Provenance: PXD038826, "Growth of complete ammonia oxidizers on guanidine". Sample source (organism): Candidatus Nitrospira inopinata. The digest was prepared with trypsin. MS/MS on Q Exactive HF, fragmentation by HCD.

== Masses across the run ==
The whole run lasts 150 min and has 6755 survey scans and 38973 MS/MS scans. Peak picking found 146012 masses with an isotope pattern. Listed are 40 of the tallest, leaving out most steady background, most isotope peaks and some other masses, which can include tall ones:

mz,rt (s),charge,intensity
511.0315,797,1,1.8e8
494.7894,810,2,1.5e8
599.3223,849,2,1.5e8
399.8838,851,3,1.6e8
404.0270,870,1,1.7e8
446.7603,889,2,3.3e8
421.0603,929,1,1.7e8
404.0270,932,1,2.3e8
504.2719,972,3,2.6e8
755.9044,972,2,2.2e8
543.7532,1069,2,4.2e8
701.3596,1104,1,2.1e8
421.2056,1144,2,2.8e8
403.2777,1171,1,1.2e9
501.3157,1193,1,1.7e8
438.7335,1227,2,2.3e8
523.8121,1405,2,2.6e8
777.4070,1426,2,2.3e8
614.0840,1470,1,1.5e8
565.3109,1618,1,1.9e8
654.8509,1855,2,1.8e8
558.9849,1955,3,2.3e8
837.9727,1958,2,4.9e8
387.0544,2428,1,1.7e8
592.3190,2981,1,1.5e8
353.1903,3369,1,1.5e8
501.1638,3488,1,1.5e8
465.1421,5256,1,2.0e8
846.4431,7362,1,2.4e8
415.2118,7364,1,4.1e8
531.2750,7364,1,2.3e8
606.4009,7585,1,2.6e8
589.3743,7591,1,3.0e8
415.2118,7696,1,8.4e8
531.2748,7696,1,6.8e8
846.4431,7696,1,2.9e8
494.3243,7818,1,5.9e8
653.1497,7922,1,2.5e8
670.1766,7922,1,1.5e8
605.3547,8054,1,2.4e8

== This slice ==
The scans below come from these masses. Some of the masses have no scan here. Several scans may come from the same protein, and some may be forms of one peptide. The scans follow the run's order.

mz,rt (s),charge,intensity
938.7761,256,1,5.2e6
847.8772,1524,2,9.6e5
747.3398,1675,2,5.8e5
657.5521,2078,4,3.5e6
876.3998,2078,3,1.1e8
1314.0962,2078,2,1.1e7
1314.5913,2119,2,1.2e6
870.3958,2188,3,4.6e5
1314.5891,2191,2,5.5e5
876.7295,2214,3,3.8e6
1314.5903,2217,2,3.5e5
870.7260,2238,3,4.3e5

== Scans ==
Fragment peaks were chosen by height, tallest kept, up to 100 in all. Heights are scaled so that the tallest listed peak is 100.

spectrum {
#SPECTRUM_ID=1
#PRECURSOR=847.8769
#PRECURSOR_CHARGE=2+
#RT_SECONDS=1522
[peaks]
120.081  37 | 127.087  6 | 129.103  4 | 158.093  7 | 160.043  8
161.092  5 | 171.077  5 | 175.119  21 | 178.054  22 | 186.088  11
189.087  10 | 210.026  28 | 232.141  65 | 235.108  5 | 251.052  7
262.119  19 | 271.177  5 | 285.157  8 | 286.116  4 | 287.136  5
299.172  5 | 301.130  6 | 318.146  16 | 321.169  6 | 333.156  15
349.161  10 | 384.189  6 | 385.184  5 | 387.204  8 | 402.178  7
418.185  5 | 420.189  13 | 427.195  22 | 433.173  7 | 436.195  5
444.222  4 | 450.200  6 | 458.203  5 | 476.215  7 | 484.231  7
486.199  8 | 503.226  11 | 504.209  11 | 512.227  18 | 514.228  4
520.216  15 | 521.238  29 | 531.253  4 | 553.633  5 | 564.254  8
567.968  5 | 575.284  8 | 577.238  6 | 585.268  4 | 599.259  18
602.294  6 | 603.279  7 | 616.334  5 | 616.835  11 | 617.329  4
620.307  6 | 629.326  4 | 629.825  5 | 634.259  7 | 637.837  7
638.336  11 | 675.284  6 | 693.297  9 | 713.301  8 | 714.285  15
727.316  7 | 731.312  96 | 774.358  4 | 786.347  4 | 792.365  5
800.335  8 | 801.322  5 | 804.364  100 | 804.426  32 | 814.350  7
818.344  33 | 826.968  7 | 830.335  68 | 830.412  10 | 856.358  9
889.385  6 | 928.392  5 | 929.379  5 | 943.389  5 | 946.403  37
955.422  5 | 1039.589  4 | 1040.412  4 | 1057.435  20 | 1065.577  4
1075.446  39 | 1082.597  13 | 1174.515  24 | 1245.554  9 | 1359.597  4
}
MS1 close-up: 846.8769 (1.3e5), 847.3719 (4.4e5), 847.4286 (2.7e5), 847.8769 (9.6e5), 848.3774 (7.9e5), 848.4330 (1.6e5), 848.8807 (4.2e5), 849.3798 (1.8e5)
Interpretation: TSFNAVEGASPGGHYSN
Certainty: 0.99
Peaks accounted for:
520.22: y4
577.24: y5
634.26: y6
731.31: y7
818.34: y8
889.39: y9
946.40: y10
1075.45: y11
1174.52: y12
1245.55: y13
1359.60: y14
189.09: b2
450.20: b4
521.24: b5
620.31: b6
713.30: y7-H2O
714.29: y7-NH3
800.34: y8-H2O
801.32: y8-NH3
928.39: y10-H2O
929.38: y10-NH3
1057.44: y11-H2O
171.08: b2-H2O
318.15: b3-H2O
433.17: b4-NH3
503.23: b5-H2O
504.21: b5-NH3
602.29: b6-H2O
603.28: b6-NH3
161.09: a2
285.16: int. NAV
333.16: int. FNA
349.16: int. PGGH
420.19: int. SFNA
512.23: int. PGGHY
599.26: int. PGGHYS
120.08: imm(F)

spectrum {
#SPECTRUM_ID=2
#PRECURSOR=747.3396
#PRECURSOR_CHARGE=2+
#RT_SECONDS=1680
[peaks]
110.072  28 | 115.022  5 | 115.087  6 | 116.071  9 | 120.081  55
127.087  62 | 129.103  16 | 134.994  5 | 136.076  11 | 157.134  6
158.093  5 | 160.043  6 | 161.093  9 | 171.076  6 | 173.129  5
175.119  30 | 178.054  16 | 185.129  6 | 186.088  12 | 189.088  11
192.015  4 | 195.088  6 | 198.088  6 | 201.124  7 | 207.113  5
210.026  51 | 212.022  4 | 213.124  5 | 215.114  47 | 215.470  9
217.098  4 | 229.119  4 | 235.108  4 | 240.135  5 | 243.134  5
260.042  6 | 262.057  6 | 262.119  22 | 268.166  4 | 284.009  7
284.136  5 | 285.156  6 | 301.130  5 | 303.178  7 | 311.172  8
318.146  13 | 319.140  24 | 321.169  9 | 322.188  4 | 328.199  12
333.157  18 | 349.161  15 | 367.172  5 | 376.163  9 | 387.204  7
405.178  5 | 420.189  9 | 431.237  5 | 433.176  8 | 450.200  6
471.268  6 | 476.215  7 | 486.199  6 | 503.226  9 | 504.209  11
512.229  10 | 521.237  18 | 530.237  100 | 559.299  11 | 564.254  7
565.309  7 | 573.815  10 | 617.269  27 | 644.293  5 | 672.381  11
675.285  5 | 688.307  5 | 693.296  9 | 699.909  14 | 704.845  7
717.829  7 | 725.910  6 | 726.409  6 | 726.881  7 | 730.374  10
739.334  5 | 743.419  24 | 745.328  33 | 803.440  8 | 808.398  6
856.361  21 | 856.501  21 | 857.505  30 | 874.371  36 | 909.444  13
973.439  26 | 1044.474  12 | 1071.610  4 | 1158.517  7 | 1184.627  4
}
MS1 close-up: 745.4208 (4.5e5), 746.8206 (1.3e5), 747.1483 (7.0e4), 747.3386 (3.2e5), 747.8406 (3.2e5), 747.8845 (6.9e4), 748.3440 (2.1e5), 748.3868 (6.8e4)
Against scan 1, the neutral mass is about 201.07 Da lighter. Shared peaks include that scan's b2, b4 and b5. Shifted by that mass: scan 1's y4 to 319.14 (y2 here), y5 to 376.16 (y3 here), y7 to 530.24 (y5 here), y8 to 617.27 (y6 here), y9 to 688.31 (y7 here).
Interpretation: TSFNAVEGASPGGHY
Certainty: 0.99
Peaks accounted for:
319.14: y2
376.16: y3
530.24: y5
617.27: y6
688.31: y7
745.33: y8
874.37: y9
973.44: y10
1044.47: y11
1158.52: y12
189.09: b2
450.20: b4
521.24: b5
301.13: y2-H2O
856.36: y9-H2O
644.29: y13-H2O++
171.08: b2-H2O
318.15: b3-H2O
503.23: b5-H2O
504.21: b5-NH3
161.09: a2
285.16: int. NAV
333.16: int. FNA
349.16: int. PGGH
420.19: int. SFNA
110.07: imm(H)
120.08: imm(F)
136.08: imm(Y)

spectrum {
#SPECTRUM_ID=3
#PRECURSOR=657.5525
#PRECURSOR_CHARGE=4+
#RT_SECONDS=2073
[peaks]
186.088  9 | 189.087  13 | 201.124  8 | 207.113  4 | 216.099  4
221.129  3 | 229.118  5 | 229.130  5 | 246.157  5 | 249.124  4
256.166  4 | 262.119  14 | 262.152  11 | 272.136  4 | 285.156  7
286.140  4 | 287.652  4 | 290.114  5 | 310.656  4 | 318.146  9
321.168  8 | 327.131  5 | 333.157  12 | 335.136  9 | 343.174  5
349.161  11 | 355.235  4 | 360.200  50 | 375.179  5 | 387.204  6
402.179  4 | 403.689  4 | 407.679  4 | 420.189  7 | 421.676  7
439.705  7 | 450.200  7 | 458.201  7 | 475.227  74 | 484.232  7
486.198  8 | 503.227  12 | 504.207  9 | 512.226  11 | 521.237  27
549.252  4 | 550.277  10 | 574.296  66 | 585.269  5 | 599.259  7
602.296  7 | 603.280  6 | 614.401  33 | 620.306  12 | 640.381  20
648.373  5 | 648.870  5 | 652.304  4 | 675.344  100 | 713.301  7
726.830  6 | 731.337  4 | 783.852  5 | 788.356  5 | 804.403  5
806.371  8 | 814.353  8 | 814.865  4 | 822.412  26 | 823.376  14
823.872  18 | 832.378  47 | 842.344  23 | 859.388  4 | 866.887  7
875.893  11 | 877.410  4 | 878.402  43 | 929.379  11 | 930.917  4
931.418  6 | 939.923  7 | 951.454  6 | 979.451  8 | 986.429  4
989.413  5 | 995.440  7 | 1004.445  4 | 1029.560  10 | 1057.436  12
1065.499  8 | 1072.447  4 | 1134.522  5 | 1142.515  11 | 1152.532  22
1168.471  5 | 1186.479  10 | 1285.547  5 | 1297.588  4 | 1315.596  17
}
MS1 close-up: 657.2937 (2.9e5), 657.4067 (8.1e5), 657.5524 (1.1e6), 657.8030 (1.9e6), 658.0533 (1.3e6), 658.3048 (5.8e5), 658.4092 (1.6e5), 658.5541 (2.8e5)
Relative to scan 1, the neutral mass is about 932.44 Da heavier. Shared peaks include scan 1's b2, b4, b5 and b6.
Interpretation: TSFNAVEGASPGGHYSNEFTVDNAR
Certainty: 0.99
Peaks accounted for:
246.16: y2
360.20: y3
475.23: y4
574.30: y5
287.65: y5++
675.34: y6
822.41: y7
951.45: y8
1065.50: y9
1152.53: y10
1315.60: y11
726.83: y12++
783.85: y14++
832.38: y15++
875.89: y16++
939.92: y18++
1004.45: y19++
189.09: b2
450.20: b4
521.24: b5
620.31: b6
806.37: b8
877.41: b9
229.13: y2-NH3
343.17: y3-NH3
458.20: y4-NH3
804.40: y7-H2O
1134.52: y10-H2O
1297.59: y11-H2O
823.38: y15-H2O++
823.87: y15-NH3++
866.89: y16-H2O++
930.92: y18-H2O++
931.42: y18-NH3++
995.44: y19-H2O++
318.15: b3-H2O
503.23: b5-H2O
504.21: b5-NH3
602.30: b6-H2O
603.28: b6-NH3
731.34: b7-H2O
788.36: b8-H2O
186.09: int. NA
201.12: int. TV
216.10: int. GAS
221.13: int. FT-CO
229.12: int. VE
249.12: int. FT
262.12: int. FN
285.16: int. NAV
286.14: int. VEG
333.16: int. FNA
349.16: int. PGGH
420.19: int. SFNA
512.23: int. PGGHY
599.26: int. PGGHYS

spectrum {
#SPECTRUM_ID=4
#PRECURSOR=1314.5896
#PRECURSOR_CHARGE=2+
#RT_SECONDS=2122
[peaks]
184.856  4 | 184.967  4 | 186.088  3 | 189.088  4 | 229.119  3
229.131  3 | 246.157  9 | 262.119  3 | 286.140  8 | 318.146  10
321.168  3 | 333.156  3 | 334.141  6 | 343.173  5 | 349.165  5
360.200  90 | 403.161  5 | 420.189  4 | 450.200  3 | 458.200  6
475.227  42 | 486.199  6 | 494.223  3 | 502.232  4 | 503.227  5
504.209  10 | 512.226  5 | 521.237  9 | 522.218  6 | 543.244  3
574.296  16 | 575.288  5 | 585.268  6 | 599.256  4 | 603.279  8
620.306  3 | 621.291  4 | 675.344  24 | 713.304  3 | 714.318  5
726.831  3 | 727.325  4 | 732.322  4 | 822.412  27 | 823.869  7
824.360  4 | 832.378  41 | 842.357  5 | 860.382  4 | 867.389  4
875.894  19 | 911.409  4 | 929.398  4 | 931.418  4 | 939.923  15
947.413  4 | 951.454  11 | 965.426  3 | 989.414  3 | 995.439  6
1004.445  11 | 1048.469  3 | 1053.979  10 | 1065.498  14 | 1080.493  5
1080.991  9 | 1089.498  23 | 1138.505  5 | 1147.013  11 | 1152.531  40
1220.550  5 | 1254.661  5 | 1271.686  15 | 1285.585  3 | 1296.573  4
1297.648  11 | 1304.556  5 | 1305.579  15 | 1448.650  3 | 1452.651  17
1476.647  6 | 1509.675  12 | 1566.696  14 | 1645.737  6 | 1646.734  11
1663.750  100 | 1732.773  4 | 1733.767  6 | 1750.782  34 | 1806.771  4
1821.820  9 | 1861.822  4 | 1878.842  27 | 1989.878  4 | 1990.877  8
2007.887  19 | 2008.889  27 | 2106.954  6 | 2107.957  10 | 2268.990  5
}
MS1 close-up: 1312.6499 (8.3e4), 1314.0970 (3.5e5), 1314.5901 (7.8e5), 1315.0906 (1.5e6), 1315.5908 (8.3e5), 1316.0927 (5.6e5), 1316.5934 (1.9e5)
Relative to scan 3, the neutral mass is about 0.98 Da heavier. The peaks in common include that scan's y8, y9, y10, y12++, y15++, y16++, y18++ and y19++. Moved by the same mass: scan 3's b5 to 522.22, b6 to 621.29.
Interpretation: TSFN(deam)AVEGASPGGHYSNEFTVDNAR
Certainty: 0.90
Peaks accounted for:
246.16: y2
360.20: y3
475.23: y4
574.30: y5
675.34: y6
822.41: y7
951.45: y8
1065.50: y9
1152.53: y10
1452.65: y12
726.83: y12++
1509.68: y13
1566.70: y14
1663.75: y15
832.38: y15++
1750.78: y16
875.89: y16++
1821.82: y17
911.41: y17++
1878.84: y18
939.92: y18++
2007.89: y19
1004.45: y19++
2106.95: y20
1053.98: y20++
1089.50: y21++
1147.01: y22++
1220.55: y23++
189.09: b2
522.22: b5
621.29: b6
965.43: b10
1476.65: b15
1806.77: b18
2268.99: b22
229.13: y2-NH3
343.17: y3-NH3
458.20: y4-NH3
1048.47: y9-NH3
1645.74: y15-H2O
1646.73: y15-NH3
823.87: y15-NH3++
1732.77: y16-H2O
1733.77: y16-NH3
867.39: y16-NH3++
1861.82: y18-NH3
931.42: y18-NH3++
1989.88: y19-H2O
995.44: y19-H2O++
1080.49: y21-H2O++
1080.99: y21-NH3++
1138.51: y22-NH3++
318.15: b3-H2O
504.21: b5-H2O
603.28: b6-H2O
732.32: b7-H2O
860.38: b9-H2O
947.41: b10-H2O
494.22: a5
1448.65: a15
1305.58: prec-H2O++
186.09: int. NA
229.12: int. VE
286.14: int. N(deam)AV
334.14: int. FN(deam)A
349.17: int. PGGH
512.23: int. PGGHY
599.26: int. PGGHYS
1990.88: y19-H2O iso1
2008.89: y19 iso1
2107.96: y20 iso1

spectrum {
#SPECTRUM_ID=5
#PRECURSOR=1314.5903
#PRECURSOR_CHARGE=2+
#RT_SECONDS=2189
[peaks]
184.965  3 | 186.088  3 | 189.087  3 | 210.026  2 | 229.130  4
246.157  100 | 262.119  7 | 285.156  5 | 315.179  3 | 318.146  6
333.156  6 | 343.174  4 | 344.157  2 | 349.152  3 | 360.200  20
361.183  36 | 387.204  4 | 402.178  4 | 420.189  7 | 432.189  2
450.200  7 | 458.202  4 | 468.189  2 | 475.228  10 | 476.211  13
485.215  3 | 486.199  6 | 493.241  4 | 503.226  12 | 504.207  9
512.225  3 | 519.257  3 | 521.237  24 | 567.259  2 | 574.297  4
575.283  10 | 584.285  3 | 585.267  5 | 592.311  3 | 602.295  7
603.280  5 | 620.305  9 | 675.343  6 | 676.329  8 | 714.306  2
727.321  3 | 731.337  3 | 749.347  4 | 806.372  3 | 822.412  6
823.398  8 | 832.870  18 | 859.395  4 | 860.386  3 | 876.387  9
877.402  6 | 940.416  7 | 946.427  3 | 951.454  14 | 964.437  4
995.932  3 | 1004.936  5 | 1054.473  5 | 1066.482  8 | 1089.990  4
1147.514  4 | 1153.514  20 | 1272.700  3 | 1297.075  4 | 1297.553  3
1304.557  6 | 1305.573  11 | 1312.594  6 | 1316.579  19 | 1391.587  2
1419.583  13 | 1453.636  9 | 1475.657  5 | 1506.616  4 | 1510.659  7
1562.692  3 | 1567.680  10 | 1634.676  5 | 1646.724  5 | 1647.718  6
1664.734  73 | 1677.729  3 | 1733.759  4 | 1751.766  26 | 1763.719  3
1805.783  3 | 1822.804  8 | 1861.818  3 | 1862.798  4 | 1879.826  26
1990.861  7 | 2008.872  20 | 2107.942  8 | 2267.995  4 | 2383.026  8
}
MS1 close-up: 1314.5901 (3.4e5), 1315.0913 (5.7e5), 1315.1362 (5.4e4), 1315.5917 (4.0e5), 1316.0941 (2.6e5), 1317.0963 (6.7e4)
Relative to scan 3, this peptide measures about 0.99 Da heavier. Recurring here: scan 3's b2, b4, b5, b6, b8, b9 and y2. Moved by the same mass: that scan's y3 to 361.18, y4 to 476.21, y5 to 575.28, y6 to 676.33, y7 to 823.40.
Interpretation: TSFNAVEGASPGGHYSNEFTVDN(deam)AR
Certainty: 0.75
Close rivals: TSFNAVEGASPGGHYSN(deam)EFTVDNAR (confidence 0.25)
Peaks accounted for, taking the likeliest candidate:
246.16: y2
361.18: y3
476.21: y4
575.28: y5
676.33: y6
823.40: y7
1066.48: y9
1153.51: y10
1316.58: y11
1453.64: y12
727.32: y12++
1510.66: y13
1567.68: y14
1664.73: y15
832.87: y15++
1751.77: y16
876.39: y16++
1822.80: y17
1879.83: y18
940.42: y18++
2008.87: y19
1004.94: y19++
2107.94: y20
1054.47: y20++
1089.99: y21++
189.09: b2
450.20: b4
521.24: b5
620.31: b6
749.35: b7
806.37: b8
877.40: b9
964.44: b10
1312.59: b14
1475.66: b15
1562.69: b16
1805.78: b18
2268.00: b22
2383.03: b23
229.13: y2-NH3
343.17: y3-H2O
344.16: y3-NH3
458.20: y4-H2O
1646.72: y15-H2O
1647.72: y15-NH3
1733.76: y16-H2O
1861.82: y18-H2O
1862.80: y18-NH3
1990.86: y19-H2O
995.93: y19-H2O++
318.15: b3-H2O
432.19: b4-H2O
503.23: b5-H2O
504.21: b5-NH3
602.30: b6-H2O
603.28: b6-NH3
731.34: b7-H2O
859.40: b9-H2O
860.39: b9-NH3
946.43: b10-H2O
493.24: a5
592.31: a6
1305.57: prec-H2O++
186.09: int. NA
262.12: int. FN
285.16: int. NAV
333.16: int. FNA
349.15: int. SFN
420.19: int. SFNA
512.23: int. PGGHY

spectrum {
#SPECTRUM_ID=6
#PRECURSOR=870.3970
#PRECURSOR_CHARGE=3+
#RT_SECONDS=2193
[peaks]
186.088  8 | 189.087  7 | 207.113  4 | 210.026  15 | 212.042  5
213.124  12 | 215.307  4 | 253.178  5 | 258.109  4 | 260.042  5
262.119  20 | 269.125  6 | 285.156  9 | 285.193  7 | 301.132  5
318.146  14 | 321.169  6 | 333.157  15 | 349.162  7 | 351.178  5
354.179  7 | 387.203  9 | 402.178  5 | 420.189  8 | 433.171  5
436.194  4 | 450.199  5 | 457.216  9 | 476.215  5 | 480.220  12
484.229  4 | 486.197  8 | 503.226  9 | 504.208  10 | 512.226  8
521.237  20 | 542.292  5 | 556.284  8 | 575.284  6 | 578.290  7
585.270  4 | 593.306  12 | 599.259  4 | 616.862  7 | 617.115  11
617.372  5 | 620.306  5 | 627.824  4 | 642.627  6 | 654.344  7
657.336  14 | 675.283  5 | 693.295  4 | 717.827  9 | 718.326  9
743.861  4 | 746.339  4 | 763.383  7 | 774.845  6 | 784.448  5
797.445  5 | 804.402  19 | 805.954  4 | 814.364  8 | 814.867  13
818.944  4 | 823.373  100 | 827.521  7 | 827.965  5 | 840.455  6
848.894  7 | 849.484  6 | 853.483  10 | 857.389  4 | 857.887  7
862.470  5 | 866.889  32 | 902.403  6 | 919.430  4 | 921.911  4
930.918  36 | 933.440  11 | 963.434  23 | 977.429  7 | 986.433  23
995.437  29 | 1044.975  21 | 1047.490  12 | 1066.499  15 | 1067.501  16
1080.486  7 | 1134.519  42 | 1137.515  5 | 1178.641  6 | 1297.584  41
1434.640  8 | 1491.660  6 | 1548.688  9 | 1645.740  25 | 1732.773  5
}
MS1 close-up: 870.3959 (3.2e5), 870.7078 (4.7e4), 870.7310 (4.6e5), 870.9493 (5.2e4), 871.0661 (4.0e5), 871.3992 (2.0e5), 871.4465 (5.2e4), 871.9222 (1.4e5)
Relative to scan 3, this peptide measures about 18.01 Da lighter. The peaks in common include scan 3's b2, b4, b5 and b6. Shifted by that mass: that scan's y4 to 457.22, y5 to 556.28, y6 to 657.34, y7 to 804.40, y8 to 933.44.
Interpretation: TSFNAVEGASPGGHYSNEFTVD(-h2o)NAR
Certainty: 0.85
Peaks accounted for:
457.22: y4
556.28: y5
657.34: y6
804.40: y7
933.44: y8
1047.49: y9
1134.52: y10
1297.58: y11
1434.64: y12
717.83: y12++
1491.66: y13
746.34: y13++
1548.69: y14
774.85: y14++
1645.74: y15
823.37: y15++
1732.77: y16
866.89: y16++
902.40: y17++
930.92: y18++
995.44: y19++
1044.98: y20++
1080.49: y21++
1137.52: y22++
189.09: b2
450.20: b4
521.24: b5
620.31: b6
814.36: y15-H2O++
814.87: y15-NH3++
857.89: y16-H2O++
921.91: y18-H2O++
986.43: y19-H2O++
318.15: b3-H2O
433.17: b4-NH3
503.23: b5-H2O
504.21: b5-NH3
186.09: int. NA
258.11: int. EGA
262.12: int. FN
285.16: int. NAV
301.13: int. HY
333.16: int. FNA
349.16: int. PGGH
420.19: int. SFNA
512.23: int. PGGHY
599.26: int. PGGHYS
718.33: y12++ iso1

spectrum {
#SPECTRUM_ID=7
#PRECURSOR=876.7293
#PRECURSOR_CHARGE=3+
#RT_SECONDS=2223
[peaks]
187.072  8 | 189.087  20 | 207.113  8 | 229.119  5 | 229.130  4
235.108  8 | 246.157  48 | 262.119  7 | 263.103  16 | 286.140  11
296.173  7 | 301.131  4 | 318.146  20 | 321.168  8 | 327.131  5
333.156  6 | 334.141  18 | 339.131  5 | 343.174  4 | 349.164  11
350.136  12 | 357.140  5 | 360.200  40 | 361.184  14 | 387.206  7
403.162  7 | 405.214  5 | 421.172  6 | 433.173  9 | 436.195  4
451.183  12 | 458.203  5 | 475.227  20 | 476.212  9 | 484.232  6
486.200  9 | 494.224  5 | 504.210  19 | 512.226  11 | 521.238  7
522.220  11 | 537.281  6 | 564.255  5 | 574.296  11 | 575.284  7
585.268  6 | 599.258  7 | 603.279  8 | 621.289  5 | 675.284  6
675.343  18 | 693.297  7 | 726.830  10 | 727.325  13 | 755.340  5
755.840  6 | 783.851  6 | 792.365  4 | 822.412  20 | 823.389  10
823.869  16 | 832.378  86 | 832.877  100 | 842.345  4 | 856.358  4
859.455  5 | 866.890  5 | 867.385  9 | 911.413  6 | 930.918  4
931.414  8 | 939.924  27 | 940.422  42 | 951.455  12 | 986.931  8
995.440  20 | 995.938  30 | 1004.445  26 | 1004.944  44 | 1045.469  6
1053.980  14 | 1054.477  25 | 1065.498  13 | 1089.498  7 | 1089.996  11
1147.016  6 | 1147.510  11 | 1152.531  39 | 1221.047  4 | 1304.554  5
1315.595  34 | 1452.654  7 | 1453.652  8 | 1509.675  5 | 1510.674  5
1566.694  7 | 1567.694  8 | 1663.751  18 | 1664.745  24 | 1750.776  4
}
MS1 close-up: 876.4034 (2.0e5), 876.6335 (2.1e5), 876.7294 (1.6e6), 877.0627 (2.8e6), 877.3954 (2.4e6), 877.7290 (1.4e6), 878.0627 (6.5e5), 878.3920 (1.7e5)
The same neutral mass as scan 4, at another charge, but 2 min later. The peaks in common include scan 4's y15++, y16, y17++, y18++, y19++, y20++, y21++ and y22++.
Interpretation: TSFN(deam)AVEGASPGGHYSNEFTVDNAR
Certainty: 0.99
Peaks accounted for:
246.16: y2
360.20: y3
475.23: y4
574.30: y5
675.34: y6
822.41: y7
951.46: y8
1065.50: y9
1152.53: y10
1315.60: y11
1452.65: y12
726.83: y12++
1509.68: y13
755.34: y13++
1566.69: y14
783.85: y14++
1663.75: y15
832.38: y15++
1750.78: y16
911.41: y17++
939.92: y18++
1004.45: y19++
1053.98: y20++
1089.50: y21++
1147.02: y22++
189.09: b2
451.18: b4
522.22: b5
621.29: b6
229.13: y2-NH3
343.17: y3-NH3
458.20: y4-NH3
823.87: y15-NH3++
866.89: y16-H2O++
867.39: y16-NH3++
930.92: y18-H2O++
931.41: y18-NH3++
995.44: y19-H2O++
995.94: y19-NH3++
1045.47: y20-NH3++
318.15: b3-H2O
433.17: b4-H2O
504.21: b5-H2O
603.28: b6-H2O
494.22: a5
187.07: int. N(deam)A
207.11: int. SF-CO
229.12: int. VE
235.11: int. SF
263.10: int. FN(deam)
286.14: int. N(deam)AV
301.13: int. HY
334.14: int. FN(deam)A
349.16: int. PGGH
350.14: int. SFN(deam)
421.17: int. SFN(deam)A
512.23: int. PGGHY
599.26: int. PGGHYS
755.84: y13++ iso1
832.88: y15++ iso1
940.42: y18++ iso1
1004.94: y19++ iso1
1054.48: y20++ iso1
1090.00: y21++ iso1
1147.51: y22++ iso1
1453.65: y12 iso1
1510.67: y13 iso1
1567.69: y14 iso1
1664.75: y15 iso1

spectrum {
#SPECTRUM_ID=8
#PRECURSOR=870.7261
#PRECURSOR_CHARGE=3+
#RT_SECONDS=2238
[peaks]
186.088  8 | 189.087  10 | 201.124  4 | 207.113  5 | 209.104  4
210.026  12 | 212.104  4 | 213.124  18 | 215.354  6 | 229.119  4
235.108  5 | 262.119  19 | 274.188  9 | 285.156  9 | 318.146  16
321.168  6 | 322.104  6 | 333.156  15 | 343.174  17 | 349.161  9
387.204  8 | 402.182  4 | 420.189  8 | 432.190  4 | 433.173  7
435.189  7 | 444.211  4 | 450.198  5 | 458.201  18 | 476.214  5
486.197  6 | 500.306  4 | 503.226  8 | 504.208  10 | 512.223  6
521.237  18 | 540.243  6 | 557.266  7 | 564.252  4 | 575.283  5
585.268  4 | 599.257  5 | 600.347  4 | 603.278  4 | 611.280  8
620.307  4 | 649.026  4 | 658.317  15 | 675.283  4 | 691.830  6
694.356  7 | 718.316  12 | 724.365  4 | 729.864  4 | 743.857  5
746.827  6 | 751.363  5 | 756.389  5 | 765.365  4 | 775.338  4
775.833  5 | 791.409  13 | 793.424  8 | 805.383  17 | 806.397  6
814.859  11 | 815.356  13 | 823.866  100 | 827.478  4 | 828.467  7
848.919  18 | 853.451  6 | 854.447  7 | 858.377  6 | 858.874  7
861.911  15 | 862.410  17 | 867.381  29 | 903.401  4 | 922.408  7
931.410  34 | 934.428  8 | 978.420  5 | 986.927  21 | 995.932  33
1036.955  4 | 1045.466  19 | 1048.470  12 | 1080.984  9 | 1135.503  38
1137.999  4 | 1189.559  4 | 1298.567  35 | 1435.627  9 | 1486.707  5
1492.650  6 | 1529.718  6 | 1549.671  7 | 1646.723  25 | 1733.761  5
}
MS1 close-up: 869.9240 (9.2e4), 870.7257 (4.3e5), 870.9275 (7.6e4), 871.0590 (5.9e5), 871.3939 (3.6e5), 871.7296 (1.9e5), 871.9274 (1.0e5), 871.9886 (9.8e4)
Compared with scan 3, the neutral mass is about 17.02 Da lighter. Recurring here: that scan's b2, b4, b5 and b6. Moved by the same mass: that scan's y3 to 343.17, y4 to 458.20, y5 to 557.27, y6 to 658.32, y7 to 805.38.
Interpretation: TSFNAVEGASPGGHYSNEFTVDN(-nh3)AR
Certainty: 0.65
Peaks accounted for:
343.17: y3
458.20: y4
557.27: y5
658.32: y6
805.38: y7
934.43: y8
1048.47: y9
1135.50: y10
1298.57: y11
1435.63: y12
718.32: y12++
1492.65: y13
746.83: y13++
1549.67: y14
775.34: y14++
1646.72: y15
823.87: y15++
1733.76: y16
867.38: y16++
931.41: y18++
995.93: y19++
1045.47: y20++
1080.98: y21++
1138.00: y22++
189.09: b2
450.20: b4
521.24: b5
620.31: b6
540.24: y5-NH3
814.86: y15-H2O++
815.36: y15-NH3++
858.38: y16-H2O++
858.87: y16-NH3++
922.41: y18-H2O++
986.93: y19-H2O++
1036.96: y20-NH3++
318.15: b3-H2O
432.19: b4-H2O
433.17: b4-NH3
503.23: b5-H2O
504.21: b5-NH3
603.28: b6-NH3
186.09: int. NA
201.12: int. TV
207.11: int. SF-CO
212.10: int. PGG
229.12: int. VE
235.11: int. SF
262.12: int. FN
285.16: int. NAV
333.16: int. FNA
349.16: int. PGGH
420.19: int. SFNA
512.22: int. PGGHY
599.26: int. PGGHYS
775.83: y14++ iso1

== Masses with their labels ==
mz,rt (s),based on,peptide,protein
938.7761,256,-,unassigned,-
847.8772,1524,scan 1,TSFNAVEGASPGGHYSN,Short chain amide porin (A0A0S4KUZ2)
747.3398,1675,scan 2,TSFNAVEGASPGGHY,Short chain amide porin (A0A0S4KUZ2)
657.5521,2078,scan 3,TSFNAVEGASPGGHYSNEFTVDNAR,Short chain amide porin (A0A0S4KUZ2)
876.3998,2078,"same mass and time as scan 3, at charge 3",TSFNAVEGASPGGHYSNEFTVDNAR,Short chain amide porin (A0A0S4KUZ2)
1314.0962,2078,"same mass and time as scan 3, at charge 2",TSFNAVEGASPGGHYSNEFTVDNAR,Short chain amide porin (A0A0S4KUZ2)
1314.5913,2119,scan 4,TSFN(deam)AVEGASPGGHYSNEFTVDNAR,Short chain amide porin (A0A0S4KUZ2)
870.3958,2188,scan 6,TSFNAVEGASPGGHYSNEFTVD(-h2o)NAR,Short chain amide porin (A0A0S4KUZ2)
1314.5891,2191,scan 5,TSFNAVEGASPGGHYSNEFTVDN(deam)AR (site uncertain),Short chain amide porin (A0A0S4KUZ2)
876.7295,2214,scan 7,TSFN(deam)AVEGASPGGHYSNEFTVDNAR,Short chain amide porin (A0A0S4KUZ2)
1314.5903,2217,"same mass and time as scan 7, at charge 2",TSFN(deam)AVEGASPGGHYSNEFTVDNAR,Short chain amide porin (A0A0S4KUZ2)
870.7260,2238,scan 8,TSFNAVEGASPGGHYSNEFTVDN(-nh3)AR (uncertain),"Short chain amide porin (A0A0S4KUZ2), if the peptide is right"

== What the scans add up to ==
- Scans 1, 2, 3, 4, 5, 6 and 7: 3 peptides of Short chain amide porin (NITINOP_2921, A0A0S4KUZ2, Candidatus Nitrospira). These scans cover residues 54-78 of its 435 residues. Scan 8 may belong here too.